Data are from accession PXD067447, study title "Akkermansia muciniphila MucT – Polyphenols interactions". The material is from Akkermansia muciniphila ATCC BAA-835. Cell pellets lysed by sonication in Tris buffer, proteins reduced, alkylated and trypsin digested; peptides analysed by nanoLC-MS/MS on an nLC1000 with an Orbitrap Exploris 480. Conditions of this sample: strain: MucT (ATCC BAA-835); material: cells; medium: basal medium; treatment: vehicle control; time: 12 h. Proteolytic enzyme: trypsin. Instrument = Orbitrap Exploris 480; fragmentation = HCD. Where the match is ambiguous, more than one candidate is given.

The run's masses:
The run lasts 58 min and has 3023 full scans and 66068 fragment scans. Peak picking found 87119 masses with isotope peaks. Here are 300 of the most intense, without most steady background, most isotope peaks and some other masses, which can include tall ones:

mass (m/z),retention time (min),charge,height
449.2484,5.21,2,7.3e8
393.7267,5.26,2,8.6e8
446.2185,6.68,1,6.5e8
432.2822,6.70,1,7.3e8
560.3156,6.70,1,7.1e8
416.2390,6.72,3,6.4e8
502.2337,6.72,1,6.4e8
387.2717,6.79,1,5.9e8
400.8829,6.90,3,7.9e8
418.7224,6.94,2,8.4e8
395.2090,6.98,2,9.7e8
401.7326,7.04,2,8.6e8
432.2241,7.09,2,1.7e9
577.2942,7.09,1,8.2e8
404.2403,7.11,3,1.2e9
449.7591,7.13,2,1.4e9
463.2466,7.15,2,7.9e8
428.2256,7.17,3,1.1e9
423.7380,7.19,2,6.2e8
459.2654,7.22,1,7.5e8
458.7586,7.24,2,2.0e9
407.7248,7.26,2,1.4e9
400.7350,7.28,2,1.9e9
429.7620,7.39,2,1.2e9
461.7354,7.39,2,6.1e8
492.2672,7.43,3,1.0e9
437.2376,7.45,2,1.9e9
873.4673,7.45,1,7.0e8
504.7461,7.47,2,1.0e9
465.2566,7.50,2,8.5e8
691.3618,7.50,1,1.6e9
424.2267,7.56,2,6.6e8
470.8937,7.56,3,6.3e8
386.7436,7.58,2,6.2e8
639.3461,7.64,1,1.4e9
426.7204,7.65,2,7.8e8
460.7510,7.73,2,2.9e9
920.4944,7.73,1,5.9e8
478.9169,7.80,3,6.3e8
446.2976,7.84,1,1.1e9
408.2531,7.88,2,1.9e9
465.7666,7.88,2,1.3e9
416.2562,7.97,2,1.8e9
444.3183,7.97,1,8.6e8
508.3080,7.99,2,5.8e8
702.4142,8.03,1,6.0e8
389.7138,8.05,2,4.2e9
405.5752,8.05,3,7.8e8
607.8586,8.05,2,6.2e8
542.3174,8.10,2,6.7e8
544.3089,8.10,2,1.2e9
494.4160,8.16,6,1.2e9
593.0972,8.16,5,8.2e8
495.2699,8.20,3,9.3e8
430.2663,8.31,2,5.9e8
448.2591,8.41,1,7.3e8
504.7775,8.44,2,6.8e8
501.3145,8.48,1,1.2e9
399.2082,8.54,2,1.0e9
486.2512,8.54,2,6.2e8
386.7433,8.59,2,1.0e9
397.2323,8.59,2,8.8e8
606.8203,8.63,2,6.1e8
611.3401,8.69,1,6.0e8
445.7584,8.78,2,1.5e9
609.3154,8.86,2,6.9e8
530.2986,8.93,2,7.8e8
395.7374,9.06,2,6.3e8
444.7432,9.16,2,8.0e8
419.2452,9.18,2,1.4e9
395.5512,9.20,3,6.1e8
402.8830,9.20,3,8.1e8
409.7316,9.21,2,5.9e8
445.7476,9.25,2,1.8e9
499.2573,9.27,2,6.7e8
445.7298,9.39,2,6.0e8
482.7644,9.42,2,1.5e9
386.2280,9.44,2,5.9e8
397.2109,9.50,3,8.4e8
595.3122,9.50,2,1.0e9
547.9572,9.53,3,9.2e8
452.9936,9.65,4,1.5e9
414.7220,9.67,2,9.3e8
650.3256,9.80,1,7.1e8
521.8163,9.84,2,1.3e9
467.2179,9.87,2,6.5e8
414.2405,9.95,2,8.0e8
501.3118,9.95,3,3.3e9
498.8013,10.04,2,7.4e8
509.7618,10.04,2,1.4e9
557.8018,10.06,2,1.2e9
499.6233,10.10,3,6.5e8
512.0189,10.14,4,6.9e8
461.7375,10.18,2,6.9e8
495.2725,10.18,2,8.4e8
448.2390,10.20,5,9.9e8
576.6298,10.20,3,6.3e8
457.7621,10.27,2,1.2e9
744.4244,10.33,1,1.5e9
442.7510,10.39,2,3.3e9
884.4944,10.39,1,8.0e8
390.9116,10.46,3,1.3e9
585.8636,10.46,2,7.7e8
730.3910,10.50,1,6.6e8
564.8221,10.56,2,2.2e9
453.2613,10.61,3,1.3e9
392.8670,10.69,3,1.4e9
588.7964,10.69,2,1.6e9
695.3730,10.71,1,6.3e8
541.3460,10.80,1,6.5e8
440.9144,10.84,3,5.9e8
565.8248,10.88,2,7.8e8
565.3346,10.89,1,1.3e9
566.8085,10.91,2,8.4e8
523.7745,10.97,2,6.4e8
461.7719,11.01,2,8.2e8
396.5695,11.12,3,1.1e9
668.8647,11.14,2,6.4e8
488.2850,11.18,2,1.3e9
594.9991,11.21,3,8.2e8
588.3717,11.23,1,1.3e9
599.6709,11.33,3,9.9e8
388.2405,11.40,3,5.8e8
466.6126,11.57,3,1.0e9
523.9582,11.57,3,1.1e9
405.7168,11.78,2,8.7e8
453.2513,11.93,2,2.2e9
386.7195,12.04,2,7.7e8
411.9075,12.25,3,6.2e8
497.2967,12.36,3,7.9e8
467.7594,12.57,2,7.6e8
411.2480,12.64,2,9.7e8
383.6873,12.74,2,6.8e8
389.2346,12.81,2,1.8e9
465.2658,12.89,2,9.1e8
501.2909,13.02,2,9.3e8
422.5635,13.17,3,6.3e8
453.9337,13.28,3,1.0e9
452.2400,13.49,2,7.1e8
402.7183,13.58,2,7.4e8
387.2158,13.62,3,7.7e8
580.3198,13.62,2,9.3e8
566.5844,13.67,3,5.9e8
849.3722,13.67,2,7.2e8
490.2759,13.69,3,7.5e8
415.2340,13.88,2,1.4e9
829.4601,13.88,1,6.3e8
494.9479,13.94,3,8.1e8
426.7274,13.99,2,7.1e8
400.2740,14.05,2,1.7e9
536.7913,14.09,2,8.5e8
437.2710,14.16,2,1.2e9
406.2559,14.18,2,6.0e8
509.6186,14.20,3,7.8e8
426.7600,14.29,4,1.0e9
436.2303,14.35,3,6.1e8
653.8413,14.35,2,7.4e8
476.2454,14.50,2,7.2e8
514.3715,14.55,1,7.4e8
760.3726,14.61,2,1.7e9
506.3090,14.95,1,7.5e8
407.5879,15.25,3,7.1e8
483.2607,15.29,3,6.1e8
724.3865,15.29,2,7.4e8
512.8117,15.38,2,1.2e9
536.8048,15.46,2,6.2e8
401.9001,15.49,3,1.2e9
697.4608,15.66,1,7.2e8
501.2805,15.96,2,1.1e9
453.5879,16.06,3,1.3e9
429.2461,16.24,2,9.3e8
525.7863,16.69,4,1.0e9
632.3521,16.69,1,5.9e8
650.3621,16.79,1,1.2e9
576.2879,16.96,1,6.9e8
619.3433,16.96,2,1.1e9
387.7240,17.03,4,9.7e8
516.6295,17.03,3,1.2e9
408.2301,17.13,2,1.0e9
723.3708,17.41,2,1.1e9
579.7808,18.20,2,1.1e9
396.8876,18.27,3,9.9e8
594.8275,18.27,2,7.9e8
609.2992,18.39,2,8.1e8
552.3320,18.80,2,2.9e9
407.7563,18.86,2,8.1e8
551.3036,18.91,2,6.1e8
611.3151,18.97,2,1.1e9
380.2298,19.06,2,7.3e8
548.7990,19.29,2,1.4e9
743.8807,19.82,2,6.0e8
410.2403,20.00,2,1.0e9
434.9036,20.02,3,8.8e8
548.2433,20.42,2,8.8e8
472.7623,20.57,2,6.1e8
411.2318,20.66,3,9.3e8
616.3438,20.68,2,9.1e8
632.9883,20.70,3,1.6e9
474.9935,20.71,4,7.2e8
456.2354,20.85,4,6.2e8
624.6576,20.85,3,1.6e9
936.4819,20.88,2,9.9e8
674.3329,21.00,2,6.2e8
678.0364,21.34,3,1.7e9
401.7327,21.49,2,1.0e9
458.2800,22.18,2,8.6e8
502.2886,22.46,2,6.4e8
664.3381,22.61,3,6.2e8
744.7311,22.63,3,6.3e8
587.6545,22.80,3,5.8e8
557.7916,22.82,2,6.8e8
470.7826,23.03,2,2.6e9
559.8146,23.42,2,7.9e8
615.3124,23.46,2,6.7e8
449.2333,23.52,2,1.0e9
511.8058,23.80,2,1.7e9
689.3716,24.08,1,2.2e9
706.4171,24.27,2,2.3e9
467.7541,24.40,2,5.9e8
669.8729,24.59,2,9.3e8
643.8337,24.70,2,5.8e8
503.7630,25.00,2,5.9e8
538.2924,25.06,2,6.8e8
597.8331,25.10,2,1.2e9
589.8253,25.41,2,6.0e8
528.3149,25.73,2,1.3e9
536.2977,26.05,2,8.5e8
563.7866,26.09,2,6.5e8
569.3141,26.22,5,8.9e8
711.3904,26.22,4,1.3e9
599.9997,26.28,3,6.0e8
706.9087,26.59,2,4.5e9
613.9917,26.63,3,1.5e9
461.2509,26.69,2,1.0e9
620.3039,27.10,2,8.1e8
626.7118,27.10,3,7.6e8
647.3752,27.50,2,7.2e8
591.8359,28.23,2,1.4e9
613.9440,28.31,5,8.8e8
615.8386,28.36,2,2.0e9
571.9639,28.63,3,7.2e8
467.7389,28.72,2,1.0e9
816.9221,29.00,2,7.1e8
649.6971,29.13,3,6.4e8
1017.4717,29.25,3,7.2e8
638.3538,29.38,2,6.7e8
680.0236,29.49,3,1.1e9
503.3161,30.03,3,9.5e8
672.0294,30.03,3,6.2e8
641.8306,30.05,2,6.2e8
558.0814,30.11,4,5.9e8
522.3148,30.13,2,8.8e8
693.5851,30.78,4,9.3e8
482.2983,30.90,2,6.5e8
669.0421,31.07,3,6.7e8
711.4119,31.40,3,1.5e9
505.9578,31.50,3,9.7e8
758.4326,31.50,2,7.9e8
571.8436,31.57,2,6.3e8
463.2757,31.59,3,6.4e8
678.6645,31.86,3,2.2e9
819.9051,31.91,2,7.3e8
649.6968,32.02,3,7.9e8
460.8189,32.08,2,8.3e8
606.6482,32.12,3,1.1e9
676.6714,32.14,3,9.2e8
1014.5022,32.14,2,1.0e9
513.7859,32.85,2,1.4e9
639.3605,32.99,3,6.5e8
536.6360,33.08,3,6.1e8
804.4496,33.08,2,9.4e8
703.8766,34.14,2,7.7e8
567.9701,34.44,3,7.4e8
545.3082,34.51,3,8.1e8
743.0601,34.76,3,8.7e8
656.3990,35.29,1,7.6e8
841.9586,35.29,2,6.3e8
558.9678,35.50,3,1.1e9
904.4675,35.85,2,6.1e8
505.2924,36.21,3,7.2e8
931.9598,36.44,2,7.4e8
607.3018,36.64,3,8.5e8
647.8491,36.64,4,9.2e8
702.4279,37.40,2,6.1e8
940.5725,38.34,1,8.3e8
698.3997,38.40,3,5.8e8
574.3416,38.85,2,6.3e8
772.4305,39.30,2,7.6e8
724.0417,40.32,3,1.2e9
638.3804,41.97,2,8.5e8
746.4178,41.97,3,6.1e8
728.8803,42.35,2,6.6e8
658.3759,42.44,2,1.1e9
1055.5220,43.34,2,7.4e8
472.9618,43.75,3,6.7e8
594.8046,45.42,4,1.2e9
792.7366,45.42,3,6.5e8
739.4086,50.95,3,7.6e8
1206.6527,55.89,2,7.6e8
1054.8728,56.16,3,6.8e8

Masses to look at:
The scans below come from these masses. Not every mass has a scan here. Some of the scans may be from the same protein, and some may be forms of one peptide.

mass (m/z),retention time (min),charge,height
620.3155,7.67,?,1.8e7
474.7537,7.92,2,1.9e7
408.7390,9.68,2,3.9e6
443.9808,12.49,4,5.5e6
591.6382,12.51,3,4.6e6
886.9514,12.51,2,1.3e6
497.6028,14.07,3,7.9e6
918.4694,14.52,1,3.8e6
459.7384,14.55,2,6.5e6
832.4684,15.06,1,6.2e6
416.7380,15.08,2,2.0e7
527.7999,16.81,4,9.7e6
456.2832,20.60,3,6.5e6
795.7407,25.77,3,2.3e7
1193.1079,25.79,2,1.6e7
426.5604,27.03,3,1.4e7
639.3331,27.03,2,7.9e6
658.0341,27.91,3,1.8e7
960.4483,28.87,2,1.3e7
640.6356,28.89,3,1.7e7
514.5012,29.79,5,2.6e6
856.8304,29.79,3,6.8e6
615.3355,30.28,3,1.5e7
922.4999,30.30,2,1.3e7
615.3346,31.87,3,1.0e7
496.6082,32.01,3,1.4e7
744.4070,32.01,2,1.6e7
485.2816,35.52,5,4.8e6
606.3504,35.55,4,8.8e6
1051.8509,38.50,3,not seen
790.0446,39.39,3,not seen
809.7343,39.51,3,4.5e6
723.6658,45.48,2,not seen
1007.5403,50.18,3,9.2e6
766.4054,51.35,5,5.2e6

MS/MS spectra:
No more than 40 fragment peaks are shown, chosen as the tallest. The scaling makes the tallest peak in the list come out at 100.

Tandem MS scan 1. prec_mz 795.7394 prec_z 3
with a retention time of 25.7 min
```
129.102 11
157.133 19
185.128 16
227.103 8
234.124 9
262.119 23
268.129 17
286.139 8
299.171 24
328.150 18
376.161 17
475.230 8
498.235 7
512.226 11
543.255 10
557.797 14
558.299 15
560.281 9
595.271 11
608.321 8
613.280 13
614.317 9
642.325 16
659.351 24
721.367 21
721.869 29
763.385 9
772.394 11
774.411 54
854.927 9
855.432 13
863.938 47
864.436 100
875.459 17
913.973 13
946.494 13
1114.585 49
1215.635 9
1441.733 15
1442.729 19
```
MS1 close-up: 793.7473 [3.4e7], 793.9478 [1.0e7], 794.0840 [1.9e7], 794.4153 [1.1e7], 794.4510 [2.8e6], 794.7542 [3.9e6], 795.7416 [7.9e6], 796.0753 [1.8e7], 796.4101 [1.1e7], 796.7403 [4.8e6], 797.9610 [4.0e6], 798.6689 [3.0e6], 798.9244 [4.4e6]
Identified fragments: y(8) at 774.411 | y(9) at 875.459 | y(10) at 946.494 | y(12) at 1114.585 | y(12)^2+ at 557.797 | y(13) at 1215.635 | y(13)^2+ at 608.321 | y(15) at 1441.733 | y(15)^2+ at 721.367 | y(18)^2+ at 863.938 | b(2) at 185.128 | b(3) at 299.171 | b(5) at 560.281 | b(6) at 659.351 | y(1)-H2O at 129.102 | y(16)-NH3^2+ at 763.385 | y(18)-H2O^2+ at 854.927 | b(5)-NH3 at 543.255 | b(6)-NH3 at 642.325 | a(2) at 157.133 | internal PE at 227.103 | internal NF-CO at 234.124 | internal NF at 262.119 | internal PST-H2O at 268.129 | internal PST at 286.139 | internal TPE at 328.150 | internal NFN at 376.161 | internal NFNV at 475.230 | internal PSTPET at 613.280 | y(12)^2+ iso1 at 558.299 | y(15)^2+ iso1 at 721.869 | y(18)-H2O^2+ iso1 at 855.432 | y(15) iso1 at 1442.729
Interpretation: ALNFNVPSTPETPAATPGNSSGKK - highly likely, 90%
Source protein: Polysaccharide deacetylase (Amuc_1616, B2ULZ2)

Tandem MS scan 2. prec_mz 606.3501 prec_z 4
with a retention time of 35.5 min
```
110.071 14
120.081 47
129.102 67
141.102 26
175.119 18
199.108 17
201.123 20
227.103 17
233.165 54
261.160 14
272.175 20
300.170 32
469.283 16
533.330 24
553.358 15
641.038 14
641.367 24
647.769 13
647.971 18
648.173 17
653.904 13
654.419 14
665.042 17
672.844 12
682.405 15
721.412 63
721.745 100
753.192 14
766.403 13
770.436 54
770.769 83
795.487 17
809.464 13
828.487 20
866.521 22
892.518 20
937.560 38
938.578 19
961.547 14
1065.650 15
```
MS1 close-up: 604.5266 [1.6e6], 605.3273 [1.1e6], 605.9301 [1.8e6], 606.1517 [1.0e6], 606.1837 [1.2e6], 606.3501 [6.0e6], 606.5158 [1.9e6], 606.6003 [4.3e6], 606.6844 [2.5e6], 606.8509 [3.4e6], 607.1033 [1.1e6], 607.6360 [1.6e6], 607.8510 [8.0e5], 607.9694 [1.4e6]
Identified fragments: y(1) at 175.119 | y(4) at 553.358 | y(5) at 682.405 | y(6) at 795.487 | y(7) at 866.521 | y(8) at 937.560 | y(8)^2+ at 469.283 | y(9) at 1065.650 | y(9)^2+ at 533.330 | y(12)^2+ at 653.904 | y(15)^2+ at 828.487 | y(16)^2+ at 892.518 | y(17)^3+ at 641.038 | y(20)^3+ at 721.412 | y(21)^3+ at 770.436 | b(2) at 261.160 | b(3)-H2O at 300.170 | a(2) at 233.165 | immonium H at 110.071 | immonium F at 120.081 | y(17)^3+ iso1 at 641.367 | y(20)^3+ iso1 at 721.745 | y(21)^3+ iso1 at 770.769
Interpretation: IFGLAHQYSVAAVKAALEHIKR - almost certain, 99%
Source protein: Uncharacterized protein (Amuc_1731, B2UMJ3)

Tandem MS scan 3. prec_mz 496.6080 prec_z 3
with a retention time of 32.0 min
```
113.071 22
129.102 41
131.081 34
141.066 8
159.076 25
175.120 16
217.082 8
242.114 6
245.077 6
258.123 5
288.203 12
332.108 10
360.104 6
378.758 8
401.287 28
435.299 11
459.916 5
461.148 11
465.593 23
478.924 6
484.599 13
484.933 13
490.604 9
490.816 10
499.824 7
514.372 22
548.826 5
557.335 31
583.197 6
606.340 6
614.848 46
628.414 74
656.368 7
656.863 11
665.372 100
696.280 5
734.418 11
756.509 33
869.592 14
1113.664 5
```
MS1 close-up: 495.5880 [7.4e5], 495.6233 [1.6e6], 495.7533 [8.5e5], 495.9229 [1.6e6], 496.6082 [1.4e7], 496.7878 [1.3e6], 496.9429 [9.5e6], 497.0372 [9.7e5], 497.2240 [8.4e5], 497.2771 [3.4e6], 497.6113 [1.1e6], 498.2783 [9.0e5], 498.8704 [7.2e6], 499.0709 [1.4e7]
Identified fragments: y(1) at 175.120 | y(2) at 288.203 | y(3) at 401.287 | y(4) at 514.372 | y(5) at 628.414 | y(6) at 756.509 | y(6)^2+ at 378.758 | y(7) at 869.592 | y(7)^2+ at 435.299 | y(8)^2+ at 499.824 | y(9) at 1113.664 | y(9)^2+ at 557.335 | y(10)^2+ at 614.848 | y(11)^2+ at 665.372 | b(2) at 159.076 | y(8)-H2O^2+ at 490.816 | y(9)-NH3^2+ at 548.826 | y(10)-NH3^2+ at 606.340 | y(11)-H2O^2+ at 656.368 | y(11)-NH3^2+ at 656.863 | b(2)-H2O at 141.066 | b(3)-H2O at 242.114 | a(2) at 131.081 | p-H2O^3+ at 490.604 | internal TD at 217.082 | internal DE at 245.077 | internal TDD at 332.108 | internal DDE at 360.104
Interpretation: GTTDDELKNLLIR - almost certain, 99%
Source protein: Uncharacterized protein (Amuc_1731, B2UMJ3)

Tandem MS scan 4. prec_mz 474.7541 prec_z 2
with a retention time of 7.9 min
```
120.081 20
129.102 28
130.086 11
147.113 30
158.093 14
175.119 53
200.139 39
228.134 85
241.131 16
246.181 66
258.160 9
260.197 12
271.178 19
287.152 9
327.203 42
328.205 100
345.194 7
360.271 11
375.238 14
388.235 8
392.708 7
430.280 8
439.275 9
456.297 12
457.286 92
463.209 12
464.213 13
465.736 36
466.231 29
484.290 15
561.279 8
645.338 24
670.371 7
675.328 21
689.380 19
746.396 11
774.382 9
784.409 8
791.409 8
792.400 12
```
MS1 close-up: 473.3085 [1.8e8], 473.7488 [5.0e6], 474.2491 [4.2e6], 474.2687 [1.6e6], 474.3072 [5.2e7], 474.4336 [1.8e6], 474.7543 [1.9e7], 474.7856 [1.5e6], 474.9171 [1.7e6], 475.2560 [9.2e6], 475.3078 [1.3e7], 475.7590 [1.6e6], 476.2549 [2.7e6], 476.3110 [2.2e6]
Identified fragments: y(1) at 175.119 | y(3) at 388.235 | y(5) at 645.338 | b(4) at 561.279 | b(5) at 675.328 | b(6) at 774.382 | y(1)-NH3 at 158.093 | y(6)-NH3 at 784.409 | y(6)-NH3^2+ at 392.708 | b(2)-NH3 at 287.152 | a(6) at 746.396 | immonium F at 120.081
Interpretation: FRQENVR - almost certain, 98%
Source protein: Uncharacterized protein (Amuc_1731, B2UMJ3)

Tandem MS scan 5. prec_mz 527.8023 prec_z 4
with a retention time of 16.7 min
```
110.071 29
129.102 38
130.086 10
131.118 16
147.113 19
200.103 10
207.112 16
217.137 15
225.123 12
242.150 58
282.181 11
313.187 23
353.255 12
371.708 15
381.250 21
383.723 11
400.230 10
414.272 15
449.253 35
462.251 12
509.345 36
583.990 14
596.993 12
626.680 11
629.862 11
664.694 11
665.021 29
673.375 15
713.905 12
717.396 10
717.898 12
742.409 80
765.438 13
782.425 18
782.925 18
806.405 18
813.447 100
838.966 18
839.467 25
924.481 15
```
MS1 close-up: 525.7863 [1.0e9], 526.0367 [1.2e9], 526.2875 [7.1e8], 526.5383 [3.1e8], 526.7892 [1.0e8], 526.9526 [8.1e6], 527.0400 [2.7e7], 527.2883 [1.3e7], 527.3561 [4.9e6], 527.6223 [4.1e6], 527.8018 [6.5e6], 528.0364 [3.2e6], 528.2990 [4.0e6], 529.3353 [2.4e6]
Identified fragments: y(1) at 147.113 | y(4) at 414.272 | y(8) at 813.447 | y(1)-H2O at 129.102 | y(1)-NH3 at 130.086 | b(14)-NH3^2+ at 717.898 | b(17)-H2O^2+ at 838.966 | b(17)-NH3^2+ at 839.467 | internal K[+42.0106]AA at 313.187
Interpretation: GAPVVK[+42.0106]AAYVPVTRDGAPGIK - about even, 55%; none of these - about even, 45%
Source protein: a variant or close relative of Uncharacterized protein (Amuc_1731, B2UMJ3), if the peptide is right

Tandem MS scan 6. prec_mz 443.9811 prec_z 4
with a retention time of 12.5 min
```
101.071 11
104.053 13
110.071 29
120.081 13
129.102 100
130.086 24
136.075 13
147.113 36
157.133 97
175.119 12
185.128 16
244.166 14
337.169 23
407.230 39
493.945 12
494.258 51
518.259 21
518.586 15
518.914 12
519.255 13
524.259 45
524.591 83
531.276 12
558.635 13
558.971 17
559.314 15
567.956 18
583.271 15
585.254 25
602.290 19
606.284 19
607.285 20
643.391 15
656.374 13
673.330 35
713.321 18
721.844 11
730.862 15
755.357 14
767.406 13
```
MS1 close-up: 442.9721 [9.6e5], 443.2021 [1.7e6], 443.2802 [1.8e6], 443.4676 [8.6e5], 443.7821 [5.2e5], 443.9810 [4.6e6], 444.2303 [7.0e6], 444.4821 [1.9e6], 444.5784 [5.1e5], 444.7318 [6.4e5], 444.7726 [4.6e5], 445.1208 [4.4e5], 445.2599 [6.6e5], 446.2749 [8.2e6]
Identified fragments: y(1) at 147.113 | y(3) at 407.230 | y(5) at 673.330 | y(5)^2+ at 337.169 | y(7)^2+ at 494.258 | y(9)^2+ at 602.290 | y(11)^2+ at 730.862 | y(13)^3+ at 567.956 | b(2) at 185.128 | y(1)-H2O at 129.102 | y(1)-NH3 at 130.086 | y(4)-H2O at 518.259 | a(2) at 157.133 | immonium Q at 101.071 | immonium H at 110.071 | immonium Y at 136.075
Interpretation: ALQEKTDWKHEPYK - almost certain, 99%
Source protein: Uncharacterized protein (Amuc_1731, B2UMJ3)

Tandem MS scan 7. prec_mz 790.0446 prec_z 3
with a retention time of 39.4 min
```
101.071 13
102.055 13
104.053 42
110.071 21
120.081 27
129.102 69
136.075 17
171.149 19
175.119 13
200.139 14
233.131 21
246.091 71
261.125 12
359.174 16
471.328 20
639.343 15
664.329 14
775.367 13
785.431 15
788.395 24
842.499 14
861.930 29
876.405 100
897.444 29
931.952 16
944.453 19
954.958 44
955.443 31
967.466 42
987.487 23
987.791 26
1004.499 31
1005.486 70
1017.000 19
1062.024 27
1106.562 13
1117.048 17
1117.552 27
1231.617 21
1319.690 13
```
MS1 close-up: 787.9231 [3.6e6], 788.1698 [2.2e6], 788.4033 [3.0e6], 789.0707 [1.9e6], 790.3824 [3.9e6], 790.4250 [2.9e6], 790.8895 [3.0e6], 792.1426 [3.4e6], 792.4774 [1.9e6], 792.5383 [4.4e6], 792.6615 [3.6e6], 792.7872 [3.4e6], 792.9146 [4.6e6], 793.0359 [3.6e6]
Identified fragments: y(1) at 175.119 | y(6) at 664.329 | y(8) at 876.405 | y(9) at 1004.499 | y(11) at 1231.617 | y(14)^2+ at 788.395 | y(15)^2+ at 861.930 | y(16)^2+ at 897.444 | y(17)^2+ at 954.958 | y(18)^2+ at 1005.486 | y(19)^2+ at 1062.024 | b(2) at 246.091 | b(3) at 359.174 | y(9)-NH3 at 987.487 | immonium E at 102.055 | immonium M at 104.053 | immonium F at 120.081
Interpretation: MNLTDAFASWNLKPDESTTAR - almost certain, 99%
Source protein: Uncharacterized protein (Amuc_1731, B2UMJ3)

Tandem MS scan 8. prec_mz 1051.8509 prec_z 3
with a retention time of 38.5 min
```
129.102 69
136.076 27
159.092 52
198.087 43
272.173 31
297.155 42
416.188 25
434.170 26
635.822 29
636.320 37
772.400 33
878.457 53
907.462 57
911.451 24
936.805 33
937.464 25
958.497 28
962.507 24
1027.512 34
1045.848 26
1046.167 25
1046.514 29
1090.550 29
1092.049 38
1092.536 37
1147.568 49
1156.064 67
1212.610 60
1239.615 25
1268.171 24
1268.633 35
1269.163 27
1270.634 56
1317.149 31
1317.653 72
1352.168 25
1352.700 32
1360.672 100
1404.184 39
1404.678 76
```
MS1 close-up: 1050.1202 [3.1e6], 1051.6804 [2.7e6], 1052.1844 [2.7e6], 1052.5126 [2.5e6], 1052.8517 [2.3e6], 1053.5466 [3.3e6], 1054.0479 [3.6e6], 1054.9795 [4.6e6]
Identified fragments: y(2) at 272.173 | y(6) at 772.400 | y(8) at 958.497 | y(11) at 1239.615 | y(12) at 1352.700 | y(19)^2+ at 1027.512 | y(20)^2+ at 1092.049 | y(21)^2+ at 1156.064 | y(22)^2+ at 1212.610 | y(25)^2+ at 1360.672 | y(26)^2+ at 1404.184 | b(5) at 434.170 | y(21)-NH3^2+ at 1147.568 | y(25)-NH3^2+ at 1352.168 | b(3)-H2O at 198.087 | p-H2O^3+ at 1045.848 | p-NH3^3+ at 1046.167 | internal PAQ at 297.155 | immonium Y at 136.076 | y(26)^2+ iso1 at 1404.678
Interpretation: GSAMSPAQIQEMLNNGATLGSHSVSHLYPR - highly likely, 90%
Source protein: Polysaccharide deacetylase (Amuc_1616, B2ULZ2)

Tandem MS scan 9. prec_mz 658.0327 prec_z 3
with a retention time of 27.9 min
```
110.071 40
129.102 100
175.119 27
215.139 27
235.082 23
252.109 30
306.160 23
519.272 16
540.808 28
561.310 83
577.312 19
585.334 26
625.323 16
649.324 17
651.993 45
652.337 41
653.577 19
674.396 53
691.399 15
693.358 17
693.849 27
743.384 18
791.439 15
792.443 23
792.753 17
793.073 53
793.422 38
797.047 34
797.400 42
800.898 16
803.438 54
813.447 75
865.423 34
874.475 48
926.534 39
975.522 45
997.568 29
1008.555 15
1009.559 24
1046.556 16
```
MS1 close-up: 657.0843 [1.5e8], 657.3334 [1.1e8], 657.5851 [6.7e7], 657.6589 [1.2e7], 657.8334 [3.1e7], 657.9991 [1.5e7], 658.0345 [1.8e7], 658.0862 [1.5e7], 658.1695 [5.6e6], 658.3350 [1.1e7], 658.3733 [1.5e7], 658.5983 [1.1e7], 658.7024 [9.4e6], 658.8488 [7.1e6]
Identified fragments: y(5) at 561.310 | y(6) at 674.396 | y(7) at 803.438 | y(8) at 874.475 | y(9) at 975.522 | y(10) at 1046.556 | b(6) at 585.334 | b(8) at 813.447 | b(9) at 926.534 | b(10) at 997.568 | y(1)-H2O at 129.102 | b(11)-H2O^2+ at 540.808
Interpretation: KGTQAVLDLATAEIGNSRK - highly likely, 90%
Source protein: Polysaccharide deacetylase (Amuc_1616, B2ULZ2)

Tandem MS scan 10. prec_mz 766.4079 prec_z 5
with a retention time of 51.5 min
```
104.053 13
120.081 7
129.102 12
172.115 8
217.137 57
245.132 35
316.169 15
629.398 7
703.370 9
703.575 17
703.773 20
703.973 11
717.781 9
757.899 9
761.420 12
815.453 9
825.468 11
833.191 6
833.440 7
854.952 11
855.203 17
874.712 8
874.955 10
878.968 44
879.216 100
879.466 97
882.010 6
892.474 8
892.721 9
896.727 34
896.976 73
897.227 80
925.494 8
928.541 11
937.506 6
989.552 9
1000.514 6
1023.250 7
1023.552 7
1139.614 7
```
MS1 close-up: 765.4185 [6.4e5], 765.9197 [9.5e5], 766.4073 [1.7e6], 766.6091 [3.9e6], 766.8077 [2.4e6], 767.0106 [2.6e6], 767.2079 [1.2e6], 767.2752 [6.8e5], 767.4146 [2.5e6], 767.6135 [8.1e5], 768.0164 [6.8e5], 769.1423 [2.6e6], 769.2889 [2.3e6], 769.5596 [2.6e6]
Identified fragments: y(14)^2+ at 761.420 | y(15)^2+ at 825.468 | y(16)^2+ at 882.010 | y(18)^2+ at 989.552 | y(25)^3+ at 937.506 | y(32)^5+ at 703.370 | b(2) at 245.132 | b(3) at 316.169 | a(2) at 217.137 | immonium M at 104.053 | immonium F at 120.081 | y(32)^5+ iso1 at 703.575 | y(32)^5+ iso2 at 703.773 | y(32)^5+ iso3 at 703.973
Interpretation: MLAPSNFASVKEFEDALSQLKTVMGRIPTPHTGVR - about even, 60%; none of these - about even, 40%
Source protein: Uncharacterized protein (Amuc_1731, B2UMJ3), if the peptide is right

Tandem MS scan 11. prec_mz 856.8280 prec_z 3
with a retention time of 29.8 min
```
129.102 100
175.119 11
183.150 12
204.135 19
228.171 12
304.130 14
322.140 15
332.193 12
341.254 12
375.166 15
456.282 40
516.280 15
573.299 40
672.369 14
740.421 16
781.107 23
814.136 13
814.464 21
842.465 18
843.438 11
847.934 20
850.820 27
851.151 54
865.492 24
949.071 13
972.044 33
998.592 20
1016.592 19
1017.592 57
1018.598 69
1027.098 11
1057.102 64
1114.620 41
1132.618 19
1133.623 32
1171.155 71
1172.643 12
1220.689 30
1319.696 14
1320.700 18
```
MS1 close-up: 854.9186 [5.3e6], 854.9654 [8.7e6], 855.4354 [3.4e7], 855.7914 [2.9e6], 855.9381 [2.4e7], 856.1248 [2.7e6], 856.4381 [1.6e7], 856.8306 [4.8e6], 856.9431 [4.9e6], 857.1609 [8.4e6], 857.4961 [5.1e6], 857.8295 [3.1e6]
Identified fragments: y(2) at 204.135 | y(4) at 332.193 | y(6) at 516.280 | y(7) at 573.299 | y(8) at 672.369 | y(10) at 842.465 | y(18)^2+ at 865.492 | y(20)^2+ at 972.044 | y(22)^2+ at 1057.102 | y(23)^2+ at 1114.620 | y(24)^2+ at 1171.155 | y(24)^3+ at 781.107 | y(25)^2+ at 1220.689 | b(2) at 228.171 | b(3) at 341.254 | b(4) at 456.282 | b(15)^2+ at 814.464 | b(19)^2+ at 998.592 | b(20)^2+ at 1027.098 | y(1)-H2O at 129.102 | b(20)-NH3^2+ at 1018.598 | p-H2O^3+ at 850.820 | p-NH3^3+ at 851.151
Interpretation: KVLDGINVHIRPGEVVGLVGPSGAGK - almost certain, 99%
Source protein: ABC transporter related (Amuc_0156, B2ULV6)

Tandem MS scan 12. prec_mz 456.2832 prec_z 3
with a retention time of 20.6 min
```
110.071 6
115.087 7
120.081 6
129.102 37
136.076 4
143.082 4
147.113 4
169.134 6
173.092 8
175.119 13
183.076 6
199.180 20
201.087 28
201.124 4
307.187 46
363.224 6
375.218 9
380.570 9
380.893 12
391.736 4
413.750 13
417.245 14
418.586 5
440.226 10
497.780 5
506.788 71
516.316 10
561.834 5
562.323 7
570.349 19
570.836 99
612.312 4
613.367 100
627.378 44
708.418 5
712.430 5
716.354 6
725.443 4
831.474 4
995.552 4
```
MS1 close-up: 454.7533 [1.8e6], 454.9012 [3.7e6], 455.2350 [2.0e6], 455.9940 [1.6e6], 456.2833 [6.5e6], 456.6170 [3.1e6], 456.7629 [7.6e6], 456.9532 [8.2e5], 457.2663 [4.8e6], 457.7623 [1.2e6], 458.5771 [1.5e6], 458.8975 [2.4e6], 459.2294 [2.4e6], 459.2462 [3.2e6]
Identified fragments: y(1) at 175.119 | y(6) at 725.443 | y(6)^2+ at 363.224 | y(8)^2+ at 506.788 | y(9)^2+ at 570.836 | y(9)^3+ at 380.893 | y(10)^2+ at 627.378 | y(10)^3+ at 418.586 | b(7)^2+ at 413.750 | y(6)-NH3 at 708.418 | y(8)-NH3 at 995.552 | y(8)-H2O^2+ at 497.780 | y(9)-H2O^2+ at 561.834 | y(9)-NH3^2+ at 562.323 | b(3)-H2O^2+ at 169.134 | a(2) at 199.180
Interpretation: ILKWTPSRPLR - almost certain, 99%
Source protein: Polysaccharide deacetylase (Amuc_1616, B2ULZ2)
Looks chimeric with: EAVPVLER, 2+, precursor 456.76. Ions: b(2) at 201.087 | y(3) at 417.245 | y(4) at 516.316 | y(5) at 613.367 | y(6) at 712.430

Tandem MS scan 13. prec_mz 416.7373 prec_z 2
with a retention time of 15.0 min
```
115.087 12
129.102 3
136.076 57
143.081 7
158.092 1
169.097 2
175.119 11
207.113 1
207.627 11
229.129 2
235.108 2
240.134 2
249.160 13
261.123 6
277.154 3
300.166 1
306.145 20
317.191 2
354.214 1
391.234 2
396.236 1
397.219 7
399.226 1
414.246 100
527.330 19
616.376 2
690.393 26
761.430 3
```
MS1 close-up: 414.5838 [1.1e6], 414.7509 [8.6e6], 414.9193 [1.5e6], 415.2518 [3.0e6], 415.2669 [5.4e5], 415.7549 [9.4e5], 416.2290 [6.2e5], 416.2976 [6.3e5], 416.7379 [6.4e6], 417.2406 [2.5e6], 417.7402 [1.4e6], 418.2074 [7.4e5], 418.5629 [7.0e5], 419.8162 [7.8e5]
Identified fragments: y(1) at 175.119 | y(3) at 317.191 | y(4) at 414.246 | y(4)^2+ at 207.627 | y(5) at 527.330 | y(6) at 690.393 | y(7) at 761.430 | b(2) at 143.081 | b(3) at 306.145 | y(1)-NH3 at 158.092 | y(2)-NH3 at 229.129 | y(3)-NH3 at 300.166 | y(4)-H2O at 396.236 | y(4)-NH3 at 397.219 | a(2) at 115.087 | internal PA at 169.097 | internal AY-CO at 207.113 | internal AY at 235.108 | internal PAA at 240.134 | internal YI-CO at 249.160 | internal YI at 277.154 | immonium Y at 136.076
Interpretation: AAYIPAAR - almost certain, 99%
Source protein: Uncharacterized protein (Amuc_1731, B2UMJ3)

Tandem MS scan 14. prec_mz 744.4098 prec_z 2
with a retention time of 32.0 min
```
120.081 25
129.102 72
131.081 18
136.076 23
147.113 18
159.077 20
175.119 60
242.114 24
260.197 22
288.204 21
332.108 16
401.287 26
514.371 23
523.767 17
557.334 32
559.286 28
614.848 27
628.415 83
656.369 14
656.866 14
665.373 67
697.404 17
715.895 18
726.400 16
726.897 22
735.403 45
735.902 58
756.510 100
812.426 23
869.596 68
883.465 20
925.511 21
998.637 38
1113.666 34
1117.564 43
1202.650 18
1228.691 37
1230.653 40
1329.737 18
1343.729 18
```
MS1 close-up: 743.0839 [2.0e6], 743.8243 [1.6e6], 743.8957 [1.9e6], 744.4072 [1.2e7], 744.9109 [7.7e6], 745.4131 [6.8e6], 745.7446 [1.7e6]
Same neutral mass as scan 3, at another charge and at about the same time. Recurring here: scan 3's y(4), y(5), y(6), y(7), y(9), y(9)^2+, y(10)^2+ and y(11)^2+.
Identified fragments: y(1) at 175.119 | y(2) at 288.204 | y(3) at 401.287 | y(4) at 514.371 | y(5) at 628.415 | y(6) at 756.510 | y(7) at 869.596 | y(8) at 998.637 | y(9) at 1113.666 | y(9)^2+ at 557.334 | y(10) at 1228.691 | y(10)^2+ at 614.848 | y(11) at 1329.737 | y(11)^2+ at 665.373 | y(12)^2+ at 715.895 | b(2) at 159.077 | y(11)-H2O^2+ at 656.369 | y(11)-NH3^2+ at 656.866 | b(3)-H2O at 242.114 | a(2) at 131.081 | p-H2O^2+ at 735.403 | internal TDD at 332.108 | p-H2O^2+ iso1 at 735.902
Interpretation: GTTDDELKNLLIR - almost certain, 99%
Source protein: Uncharacterized protein (Amuc_1731, B2UMJ3)

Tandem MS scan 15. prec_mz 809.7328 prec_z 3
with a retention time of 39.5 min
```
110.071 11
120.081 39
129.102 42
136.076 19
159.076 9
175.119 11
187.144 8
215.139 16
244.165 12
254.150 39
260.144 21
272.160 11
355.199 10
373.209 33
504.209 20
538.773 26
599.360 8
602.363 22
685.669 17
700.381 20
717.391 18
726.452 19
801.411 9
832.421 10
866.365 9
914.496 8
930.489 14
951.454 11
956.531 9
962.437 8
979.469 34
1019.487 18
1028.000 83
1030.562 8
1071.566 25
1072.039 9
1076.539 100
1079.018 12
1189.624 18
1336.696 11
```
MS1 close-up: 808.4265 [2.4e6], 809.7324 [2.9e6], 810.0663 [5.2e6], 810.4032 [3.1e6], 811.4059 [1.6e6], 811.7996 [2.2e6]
Identified fragments: y(5) at 602.363 | y(6) at 717.391 | y(7) at 832.421 | y(9) at 1076.539 | y(9)^2+ at 538.773 | y(10) at 1189.624 | y(11) at 1336.696 | y(18)^2+ at 1028.000 | b(2) at 159.076 | b(3) at 272.160 | b(4) at 373.209 | y(1)-H2O at 129.102 | y(18)-NH3^2+ at 1019.487 | b(3)-H2O at 254.150 | b(4)-H2O at 355.199 | a(3) at 244.165 | internal LT-CO at 187.144 | internal LT at 215.139 | internal PGSFD at 504.209 | immonium F at 120.081
Interpretation: ASLTPGSFDNTFLPFDDGIREK - highly likely, 90%
Source protein: Uncharacterized protein (Amuc_1731, B2UMJ3)

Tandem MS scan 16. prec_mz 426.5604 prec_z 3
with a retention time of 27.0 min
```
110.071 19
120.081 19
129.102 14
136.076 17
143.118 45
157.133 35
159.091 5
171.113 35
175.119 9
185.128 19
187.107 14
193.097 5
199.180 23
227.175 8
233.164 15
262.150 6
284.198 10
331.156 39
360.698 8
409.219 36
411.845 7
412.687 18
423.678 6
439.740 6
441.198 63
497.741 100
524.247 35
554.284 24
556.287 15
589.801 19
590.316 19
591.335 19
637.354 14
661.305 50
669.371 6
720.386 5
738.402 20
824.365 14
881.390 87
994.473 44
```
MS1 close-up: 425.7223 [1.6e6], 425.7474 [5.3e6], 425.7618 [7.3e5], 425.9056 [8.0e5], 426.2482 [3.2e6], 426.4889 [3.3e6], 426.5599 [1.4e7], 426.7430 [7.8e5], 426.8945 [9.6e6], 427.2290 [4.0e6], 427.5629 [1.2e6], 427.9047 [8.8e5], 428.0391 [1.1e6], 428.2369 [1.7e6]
Identified fragments: y(1) at 175.119 | y(2) at 262.150 | y(3) at 409.219 | y(4) at 524.247 | y(5) at 661.305 | y(5)^2+ at 331.156 | y(6) at 824.365 | y(6)^2+ at 412.687 | y(7) at 881.390 | y(7)^2+ at 441.198 | y(8) at 994.473 | y(8)^2+ at 497.741 | y(9)^2+ at 554.284 | y(10)^2+ at 589.801 | b(2) at 171.113 | b(3) at 284.198 | a(2) at 143.118 | internal AI-CO at 157.133 | internal AI at 185.128 | internal IL-CO at 199.180 | internal IL at 227.175 | immonium H at 110.071 | immonium F at 120.081 | immonium Y at 136.076
Interpretation: VAILGYHDFSR - almost certain, 99%
Source protein: Polysaccharide deacetylase (Amuc_1616, B2ULZ2)

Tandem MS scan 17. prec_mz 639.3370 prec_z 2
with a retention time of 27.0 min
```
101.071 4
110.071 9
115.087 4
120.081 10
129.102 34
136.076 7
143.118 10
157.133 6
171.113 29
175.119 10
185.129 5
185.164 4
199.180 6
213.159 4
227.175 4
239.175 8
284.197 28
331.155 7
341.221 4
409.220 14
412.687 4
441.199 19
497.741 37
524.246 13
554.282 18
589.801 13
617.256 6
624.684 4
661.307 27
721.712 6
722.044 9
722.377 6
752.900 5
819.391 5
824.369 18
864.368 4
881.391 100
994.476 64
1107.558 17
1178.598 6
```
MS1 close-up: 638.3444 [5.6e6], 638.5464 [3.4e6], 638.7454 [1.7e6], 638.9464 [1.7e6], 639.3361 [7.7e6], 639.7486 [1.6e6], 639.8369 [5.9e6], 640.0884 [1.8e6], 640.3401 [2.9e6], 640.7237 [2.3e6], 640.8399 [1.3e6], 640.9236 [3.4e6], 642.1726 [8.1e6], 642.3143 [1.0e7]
Same neutral mass as scan 16, at another charge and at about the same time. Shared peaks include scan 16's y(6), y(6)^2+, y(7), y(7)^2+, y(8), y(8)^2+, y(9)^2+ and y(10)^2+.
Identified fragments: y(1) at 175.119 | y(3) at 409.220 | y(4) at 524.246 | y(5) at 661.307 | y(5)^2+ at 331.155 | y(6) at 824.369 | y(6)^2+ at 412.687 | y(7) at 881.391 | y(7)^2+ at 441.199 | y(8) at 994.476 | y(8)^2+ at 497.741 | y(9) at 1107.558 | y(9)^2+ at 554.282 | y(10) at 1178.598 | y(10)^2+ at 589.801 | b(2) at 171.113 | b(3) at 284.197 | y(7)-NH3 at 864.368 | a(2) at 143.118 | internal AI-CO at 157.133 | internal AI at 185.129 | internal IL-CO at 199.180 | internal IL at 227.175 | immonium H at 110.071 | immonium F at 120.081 | immonium Y at 136.076
Interpretation: VAILGYHDFSR - almost certain, 99%
Source protein: Polysaccharide deacetylase (Amuc_1616, B2ULZ2)

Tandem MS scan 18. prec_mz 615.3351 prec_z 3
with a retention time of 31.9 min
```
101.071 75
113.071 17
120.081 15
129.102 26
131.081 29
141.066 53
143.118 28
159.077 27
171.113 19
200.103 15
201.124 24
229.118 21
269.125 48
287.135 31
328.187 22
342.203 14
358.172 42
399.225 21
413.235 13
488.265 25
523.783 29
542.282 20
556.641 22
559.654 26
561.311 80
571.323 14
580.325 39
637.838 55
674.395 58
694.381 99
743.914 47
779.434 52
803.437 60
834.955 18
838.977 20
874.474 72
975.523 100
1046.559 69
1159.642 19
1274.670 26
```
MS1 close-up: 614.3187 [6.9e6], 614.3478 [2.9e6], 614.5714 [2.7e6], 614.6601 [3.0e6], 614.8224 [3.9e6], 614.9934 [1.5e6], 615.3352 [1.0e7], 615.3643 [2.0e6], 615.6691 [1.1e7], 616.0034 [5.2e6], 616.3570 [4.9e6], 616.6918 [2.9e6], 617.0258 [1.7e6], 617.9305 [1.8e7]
Against scan 9, this peptide measures about 128.09 Da lighter. Recurring here: scan 9's y(5), y(6), y(7), y(8), y(9) and y(10).
Identified fragments: y(5) at 561.311 | y(6) at 674.395 | y(7) at 803.437 | y(8) at 874.474 | y(9) at 975.523 | y(9)^2+ at 488.265 | y(10) at 1046.559 | y(10)^2+ at 523.783 | y(11) at 1159.642 | y(11)^2+ at 580.325 | y(12) at 1274.670 | y(12)^2+ at 637.838 | y(13)^2+ at 694.381 | y(14)^2+ at 743.914 | y(15)^2+ at 779.434 | b(2) at 159.077 | b(3) at 287.135 | b(4) at 358.172 | y(1)-H2O at 129.102 | y(11)-H2O^2+ at 571.323 | y(16)-NH3^2+ at 834.955 | b(2)-H2O at 141.066 | b(3)-H2O at 269.125 | a(2) at 131.081 | internal AV-CO at 143.118 | internal AV at 171.113 | internal QA at 200.103 | internal LD-CO at 201.124 | internal LD at 229.118 | internal VLD at 328.187 | internal LDL at 342.203 | internal AVLD at 399.225 | immonium Q at 101.071
Interpretation: GTQAVLDLATAEIGNSRK - almost certain, 99%
Source protein: Polysaccharide deacetylase (Amuc_1616, B2ULZ2)

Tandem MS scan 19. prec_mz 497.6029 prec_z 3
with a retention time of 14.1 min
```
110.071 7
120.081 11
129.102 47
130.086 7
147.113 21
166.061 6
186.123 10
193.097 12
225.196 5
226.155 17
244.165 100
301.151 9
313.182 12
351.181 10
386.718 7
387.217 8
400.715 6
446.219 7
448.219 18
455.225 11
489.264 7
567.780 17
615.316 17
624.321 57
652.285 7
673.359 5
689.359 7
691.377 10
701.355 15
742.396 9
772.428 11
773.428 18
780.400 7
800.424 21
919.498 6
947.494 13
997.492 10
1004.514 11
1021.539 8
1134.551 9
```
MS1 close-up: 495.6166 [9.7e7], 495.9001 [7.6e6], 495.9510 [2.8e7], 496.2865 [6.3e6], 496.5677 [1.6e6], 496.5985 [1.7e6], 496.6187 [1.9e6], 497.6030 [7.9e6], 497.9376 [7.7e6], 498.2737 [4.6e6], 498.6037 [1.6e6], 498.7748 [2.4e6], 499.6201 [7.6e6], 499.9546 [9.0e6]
Identified fragments: y(1) at 147.113 | y(2) at 244.165 | y(6) at 691.377 | y(11)^2+ at 689.359 | b(5) at 701.355 | b(5)^2+ at 351.181 | b(6) at 800.424 | b(6)^2+ at 400.715 | b(7) at 947.494 | b(8) at 1004.514 | b(10)^2+ at 624.321 | y(1)-H2O at 129.102 | y(1)-NH3 at 130.086 | y(2)-H2O at 226.155 | y(7)-H2O at 772.428 | y(7)-H2O^2+ at 386.718 | y(7)-NH3^2+ at 387.217 | b(10)-H2O^2+ at 615.316 | a(5) at 673.359 | a(7) at 919.498 | internal GK at 186.123 | internal GKD at 301.151 | internal FGKD at 448.219 | immonium H at 110.071 | immonium F at 120.081
Interpretation: IHRYMVFGKDPK - almost certain, 99%
Source protein: Polysaccharide deacetylase (Amuc_1616, B2ULZ2)

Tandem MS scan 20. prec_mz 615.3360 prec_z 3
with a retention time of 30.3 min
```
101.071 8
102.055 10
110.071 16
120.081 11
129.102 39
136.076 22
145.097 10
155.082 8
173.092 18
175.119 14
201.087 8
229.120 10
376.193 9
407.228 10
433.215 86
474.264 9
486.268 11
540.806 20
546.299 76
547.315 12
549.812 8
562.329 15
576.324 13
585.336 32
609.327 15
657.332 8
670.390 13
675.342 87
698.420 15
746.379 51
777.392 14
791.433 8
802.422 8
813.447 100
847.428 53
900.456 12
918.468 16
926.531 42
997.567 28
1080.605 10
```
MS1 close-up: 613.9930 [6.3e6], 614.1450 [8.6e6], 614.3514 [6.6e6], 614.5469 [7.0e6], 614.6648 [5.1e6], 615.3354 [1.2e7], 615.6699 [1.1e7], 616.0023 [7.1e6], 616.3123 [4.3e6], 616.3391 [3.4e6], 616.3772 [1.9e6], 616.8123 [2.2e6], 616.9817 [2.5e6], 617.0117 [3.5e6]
Compared with scan 9, the neutral mass is about 128.09 Da lighter. Recurring here: that scan's b(6), b(8), b(9) and b(10). Shifted by that mass: scan 9's y(5) to 433.215 (y(4) here), y(6) to 546.299 (y(5) here), y(7) to 675.342 (y(6) here), y(8) to 746.379 (y(7) here), y(9) to 847.428 (y(8) here).
Identified fragments: y(1) at 175.119 | y(3) at 376.193 | y(4) at 433.215 | y(5) at 546.299 | y(6) at 675.342 | y(7) at 746.379 | y(8) at 847.428 | y(9) at 918.468 | b(5) at 486.268 | b(6) at 585.336 | b(7) at 698.420 | b(8) at 813.447 | b(8)^2+ at 407.228 | b(9) at 926.531 | b(10) at 997.567 | b(11)^2+ at 549.812 | y(6)-H2O at 657.332 | y(9)-H2O at 900.456 | b(11)-H2O at 1080.605 | b(11)-H2O^2+ at 540.806 | b(12)-H2O^2+ at 576.324 | p-H2O^3+ at 609.327 | internal AT-CO at 145.097 | internal AT-H2O at 155.082 | internal AT at 173.092 | internal AE at 201.087 | internal LD at 229.120 | immonium Q at 101.071 | immonium E at 102.055
Interpretation: KGTQAVLDLATAEIGNSR - almost certain, 99%
Source protein: Polysaccharide deacetylase (Amuc_1616, B2ULZ2)

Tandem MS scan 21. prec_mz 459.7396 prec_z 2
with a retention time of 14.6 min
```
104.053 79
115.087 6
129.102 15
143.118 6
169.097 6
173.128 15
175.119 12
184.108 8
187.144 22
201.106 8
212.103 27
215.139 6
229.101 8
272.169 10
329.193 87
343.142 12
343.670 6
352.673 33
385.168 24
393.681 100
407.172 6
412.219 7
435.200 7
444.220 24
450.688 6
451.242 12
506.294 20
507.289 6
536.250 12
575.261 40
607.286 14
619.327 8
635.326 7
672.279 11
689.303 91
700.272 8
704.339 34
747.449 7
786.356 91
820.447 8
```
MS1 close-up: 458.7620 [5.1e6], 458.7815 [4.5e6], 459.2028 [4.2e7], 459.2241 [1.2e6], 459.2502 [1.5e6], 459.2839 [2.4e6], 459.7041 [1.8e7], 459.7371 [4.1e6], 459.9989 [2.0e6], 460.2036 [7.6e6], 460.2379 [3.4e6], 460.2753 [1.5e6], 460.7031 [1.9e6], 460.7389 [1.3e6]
Identified fragments: y(1) at 175.119 | y(3) at 435.200 | y(4) at 536.250 | y(5) at 607.286 | y(6) at 704.339 | y(6)^2+ at 352.673 | b(2) at 215.139 | y(6)-H2O^2+ at 343.670 | a(2) at 187.144 | immonium M at 104.053
Interpretation: TLPATEMR - almost certain, 99%
Source protein: Polysaccharide deacetylase (Amuc_1616, B2ULZ2)
Looks chimeric with: MPNMDGPR, 2+, precursor 459.20. Ions: b(2) at 229.101 | y(2) at 272.169 | y(3) at 329.193 | b(3) at 343.142 | y(4) at 444.220 | y(5) at 575.261 | y(6) at 689.303 | y(7) at 786.356

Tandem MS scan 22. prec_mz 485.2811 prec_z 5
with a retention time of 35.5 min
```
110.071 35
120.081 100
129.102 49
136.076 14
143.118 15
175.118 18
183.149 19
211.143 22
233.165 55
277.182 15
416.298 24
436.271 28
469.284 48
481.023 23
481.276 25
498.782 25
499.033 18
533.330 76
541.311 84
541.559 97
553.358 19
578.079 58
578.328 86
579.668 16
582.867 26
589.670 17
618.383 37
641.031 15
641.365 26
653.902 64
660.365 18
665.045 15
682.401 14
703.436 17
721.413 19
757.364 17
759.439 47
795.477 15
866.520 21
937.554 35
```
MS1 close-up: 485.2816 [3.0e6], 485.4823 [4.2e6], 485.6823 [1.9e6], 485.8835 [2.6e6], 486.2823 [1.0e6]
The same neutral mass as scan 2, in a different charge state and at about the same time. The peaks in common include scan 2's y(6), y(7), y(8), y(8)^2+, y(9)^2+, y(12)^2+, y(17)^3+ and y(20)^3+.
Identified fragments: y(1) at 175.118 | y(3) at 416.298 | y(4) at 553.358 | y(4)^2+ at 277.182 | y(5) at 682.401 | y(6) at 795.477 | y(7) at 866.520 | y(8) at 937.554 | y(8)^2+ at 469.284 | y(9)^2+ at 533.330 | y(10)^2+ at 582.867 | y(11)^2+ at 618.383 | y(12)^2+ at 653.902 | y(12)^3+ at 436.271 | y(13)^2+ at 703.436 | y(17)^3+ at 641.031 | y(20)^3+ at 721.413 | a(2) at 233.165 | immonium H at 110.071 | immonium F at 120.081 | immonium Y at 136.076 | y(17)^3+ iso1 at 641.365
Interpretation: IFGLAHQYSVAAVKAALEHIKR - almost certain, 99%
Source protein: Uncharacterized protein (Amuc_1731, B2UMJ3)

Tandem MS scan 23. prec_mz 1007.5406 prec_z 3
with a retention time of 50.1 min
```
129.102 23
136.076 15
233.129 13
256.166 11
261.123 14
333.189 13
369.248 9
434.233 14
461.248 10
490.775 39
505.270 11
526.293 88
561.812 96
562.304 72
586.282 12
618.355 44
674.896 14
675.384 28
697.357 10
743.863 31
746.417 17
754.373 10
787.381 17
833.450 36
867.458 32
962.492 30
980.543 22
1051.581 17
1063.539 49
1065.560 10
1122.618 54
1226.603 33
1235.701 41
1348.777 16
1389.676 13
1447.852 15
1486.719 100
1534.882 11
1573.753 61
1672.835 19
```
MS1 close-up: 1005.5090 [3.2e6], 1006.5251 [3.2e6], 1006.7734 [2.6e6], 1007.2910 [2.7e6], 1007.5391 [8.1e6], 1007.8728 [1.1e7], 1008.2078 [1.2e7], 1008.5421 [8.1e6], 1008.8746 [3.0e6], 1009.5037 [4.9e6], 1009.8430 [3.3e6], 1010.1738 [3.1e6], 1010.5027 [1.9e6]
Identified fragments: y(3) at 333.189 | y(4) at 461.248 | y(6) at 675.384 | y(7) at 746.417 | y(8) at 833.450 | y(9) at 962.492 | y(10) at 1063.539 | y(11) at 1226.603 | y(12) at 1389.676 | y(13) at 1486.719 | y(13)^2+ at 743.863 | y(14) at 1573.753 | y(14)^2+ at 787.381 | y(15) at 1672.835 | b(6) at 586.282 | b(8) at 754.373 | b(9) at 867.458 | b(9)^2+ at 434.233 | b(10) at 980.543 | b(10)^2+ at 490.775 | b(11) at 1051.581 | b(11)^2+ at 526.293 | b(12) at 1122.618 | b(12)^2+ at 561.812 | b(13) at 1235.701 | b(13)^2+ at 618.355 | b(14) at 1348.777 | b(14)^2+ at 674.896 | b(15) at 1447.852 | b(16) at 1534.882 | internal PY-CO at 233.129 | internal IAA at 256.166 | internal PY at 261.123 | internal ALIA at 369.248 | immonium Y at 136.076
Interpretation: AVKGDDPALIAALLVSPYYTESAITQSAR - almost certain, 99%
Source protein: Uncharacterized protein (Amuc_1731, B2UMJ3)

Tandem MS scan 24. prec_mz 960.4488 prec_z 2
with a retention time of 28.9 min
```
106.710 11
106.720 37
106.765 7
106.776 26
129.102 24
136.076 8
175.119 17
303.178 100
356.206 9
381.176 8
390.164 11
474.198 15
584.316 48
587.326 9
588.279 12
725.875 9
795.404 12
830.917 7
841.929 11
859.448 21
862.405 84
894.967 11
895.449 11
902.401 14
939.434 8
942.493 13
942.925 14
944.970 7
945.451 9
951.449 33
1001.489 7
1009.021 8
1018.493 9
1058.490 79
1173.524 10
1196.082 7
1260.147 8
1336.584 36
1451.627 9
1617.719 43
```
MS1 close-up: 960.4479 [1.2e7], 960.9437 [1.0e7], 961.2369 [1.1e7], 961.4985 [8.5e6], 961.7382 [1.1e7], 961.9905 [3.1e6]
Identified fragments: y(1) at 175.119 | y(3) at 303.178 | y(8) at 902.401 | y(10) at 1058.490 | y(11) at 1173.524 | y(12) at 1336.584 | b(4) at 356.206 | b(6) at 584.316 | b(8) at 862.405 | b(10) at 1018.493 | b(15) at 1617.719 | p-H2O^2+ at 951.449 | immonium Y at 136.076
Interpretation: AAGRLDYDGVSFSYDGAR - highly likely, 90%
Source protein: ABC transporter related (Amuc_0156, B2ULV6)

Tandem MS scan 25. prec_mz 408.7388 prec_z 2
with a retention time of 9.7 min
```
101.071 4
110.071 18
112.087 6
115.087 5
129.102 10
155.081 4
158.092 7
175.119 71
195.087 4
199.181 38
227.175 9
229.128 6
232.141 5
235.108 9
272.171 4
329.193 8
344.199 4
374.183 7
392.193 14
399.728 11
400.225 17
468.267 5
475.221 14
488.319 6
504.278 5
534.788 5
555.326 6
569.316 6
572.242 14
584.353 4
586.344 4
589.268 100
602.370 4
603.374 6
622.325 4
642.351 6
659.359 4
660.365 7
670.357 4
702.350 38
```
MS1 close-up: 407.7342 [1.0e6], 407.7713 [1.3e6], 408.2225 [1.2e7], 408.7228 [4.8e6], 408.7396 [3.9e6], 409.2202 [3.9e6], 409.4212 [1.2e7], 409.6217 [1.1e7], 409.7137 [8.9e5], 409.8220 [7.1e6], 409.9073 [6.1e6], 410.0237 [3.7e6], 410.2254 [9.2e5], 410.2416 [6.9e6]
Identified fragments: y(1) at 175.119 | y(4) at 488.319 | y(6) at 660.365 | b(5) at 555.326 | b(6) at 642.351 | y(1)-NH3 at 158.092 | p-H2O^2+ at 399.728 | p-NH3^2+ at 400.225 | immonium R-NH3 at 112.087
Interpretation: RGDLISR - highly likely, 90%
Source protein: ABC transporter related (Amuc_0156, B2ULV6)

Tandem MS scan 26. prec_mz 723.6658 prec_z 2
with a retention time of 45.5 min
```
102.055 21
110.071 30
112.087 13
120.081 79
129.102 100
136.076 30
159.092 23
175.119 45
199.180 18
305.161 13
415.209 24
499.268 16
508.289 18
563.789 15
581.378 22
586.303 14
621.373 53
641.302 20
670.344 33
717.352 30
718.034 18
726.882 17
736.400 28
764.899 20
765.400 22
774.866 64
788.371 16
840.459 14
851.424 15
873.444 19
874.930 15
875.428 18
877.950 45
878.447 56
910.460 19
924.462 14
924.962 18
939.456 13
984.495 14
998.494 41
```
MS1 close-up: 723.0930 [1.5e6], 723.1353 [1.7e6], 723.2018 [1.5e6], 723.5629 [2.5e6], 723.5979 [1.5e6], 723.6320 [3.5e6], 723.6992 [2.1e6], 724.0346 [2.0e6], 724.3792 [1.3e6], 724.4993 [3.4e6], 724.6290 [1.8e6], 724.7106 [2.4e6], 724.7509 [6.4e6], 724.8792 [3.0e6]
Identified fragments: none made
Interpretation: unassigned

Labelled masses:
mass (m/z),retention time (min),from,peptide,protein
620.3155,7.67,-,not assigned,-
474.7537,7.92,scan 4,FRQENVR,Uncharacterized protein (B2UMJ3)
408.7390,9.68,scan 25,RGDLISR,ABC transporter related (B2ULV6)
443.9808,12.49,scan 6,ALQEKTDWKHEPYK,Uncharacterized protein (B2UMJ3)
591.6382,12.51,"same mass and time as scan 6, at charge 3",ALQEKTDWKHEPYK,Uncharacterized protein (B2UMJ3)
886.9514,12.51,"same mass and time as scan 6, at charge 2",ALQEKTDWKHEPYK,Uncharacterized protein (B2UMJ3)
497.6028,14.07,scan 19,IHRYMVFGKDPK,Polysaccharide deacetylase (B2ULZ2)
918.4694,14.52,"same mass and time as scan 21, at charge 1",TLPATEMR,Polysaccharide deacetylase (B2ULZ2)
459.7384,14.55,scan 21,TLPATEMR,Polysaccharide deacetylase (B2ULZ2)
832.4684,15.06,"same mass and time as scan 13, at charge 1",AAYIPAAR,Uncharacterized protein (B2UMJ3)
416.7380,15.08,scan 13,AAYIPAAR,Uncharacterized protein (B2UMJ3)
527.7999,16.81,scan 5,GAPVVK[+42.0106]AAYVPVTRDGAPGIK (uncertain),"a variant or close relative of Uncharacterized protein (B2UMJ3), if the peptide is right"
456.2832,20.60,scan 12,ILKWTPSRPLR,Polysaccharide deacetylase (B2ULZ2)
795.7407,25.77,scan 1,ALNFNVPSTPETPAATPGNSSGKK,Polysaccharide deacetylase (B2ULZ2)
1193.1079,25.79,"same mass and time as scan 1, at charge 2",ALNFNVPSTPETPAATPGNSSGKK,Polysaccharide deacetylase (B2ULZ2)
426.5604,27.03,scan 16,VAILGYHDFSR,Polysaccharide deacetylase (B2ULZ2)
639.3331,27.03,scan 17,VAILGYHDFSR,Polysaccharide deacetylase (B2ULZ2)
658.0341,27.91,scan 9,KGTQAVLDLATAEIGNSRK,Polysaccharide deacetylase (B2ULZ2)
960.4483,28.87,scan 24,AAGRLDYDGVSFSYDGAR,ABC transporter related (B2ULV6)
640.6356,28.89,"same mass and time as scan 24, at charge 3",AAGRLDYDGVSFSYDGAR,ABC transporter related (B2ULV6)
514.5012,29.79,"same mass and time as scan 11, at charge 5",KVLDGINVHIRPGEVVGLVGPSGAGK,ABC transporter related (B2ULV6)
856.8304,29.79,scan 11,KVLDGINVHIRPGEVVGLVGPSGAGK,ABC transporter related (B2ULV6)
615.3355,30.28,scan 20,KGTQAVLDLATAEIGNSR,Polysaccharide deacetylase (B2ULZ2)
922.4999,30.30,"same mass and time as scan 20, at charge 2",KGTQAVLDLATAEIGNSR,Polysaccharide deacetylase (B2ULZ2)
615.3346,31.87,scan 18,GTQAVLDLATAEIGNSRK,Polysaccharide deacetylase (B2ULZ2)
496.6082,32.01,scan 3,GTTDDELKNLLIR,Uncharacterized protein (B2UMJ3)
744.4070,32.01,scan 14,GTTDDELKNLLIR,Uncharacterized protein (B2UMJ3)
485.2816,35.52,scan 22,IFGLAHQYSVAAVKAALEHIKR,Uncharacterized protein (B2UMJ3)
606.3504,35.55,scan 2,IFGLAHQYSVAAVKAALEHIKR,Uncharacterized protein (B2UMJ3)
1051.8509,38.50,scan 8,GSAMSPAQIQEMLNNGATLGSHSVSHLYPR,Polysaccharide deacetylase (B2ULZ2)
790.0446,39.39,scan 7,MNLTDAFASWNLKPDESTTAR,Uncharacterized protein (B2UMJ3)
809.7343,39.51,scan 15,ASLTPGSFDNTFLPFDDGIREK,Uncharacterized protein (B2UMJ3)
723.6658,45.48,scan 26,not assigned,-
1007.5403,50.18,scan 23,AVKGDDPALIAALLVSPYYTESAITQSAR,Uncharacterized protein (B2UMJ3)
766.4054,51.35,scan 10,MLAPSNFASVKEFEDALSQLKTVMGRIPTPHTGVR (uncertain),"Uncharacterized protein (B2UMJ3), if the peptide is right"

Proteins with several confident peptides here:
- Scans 1, 8, 9, 12, 16, 17, 18, 19, 20 and 21: 9 peptides of Polysaccharide deacetylase (Amuc_1616, B2ULZ2). These scans cover residues 130-148, 228-257, 265-283, 337-348, 353-376 and 437-447 of its 488 residues.
- Scans 2, 3, 4, 6, 7, 13, 14, 15, 22 and 23: 8 peptides of Uncharacterized protein (Amuc_1731, B2UMJ3). These scans cover residues 65-78, 160-181, 193-263, 378-398 and 480-487 of its 540 residues. Scans 5 and 10 may belong here too.
- Scans 11, 24 and 25: 3 peptides of ABC transporter related (Amuc_0156, B2ULV6). These scans cover residues 133-139 and 353-396 of its 594 residues.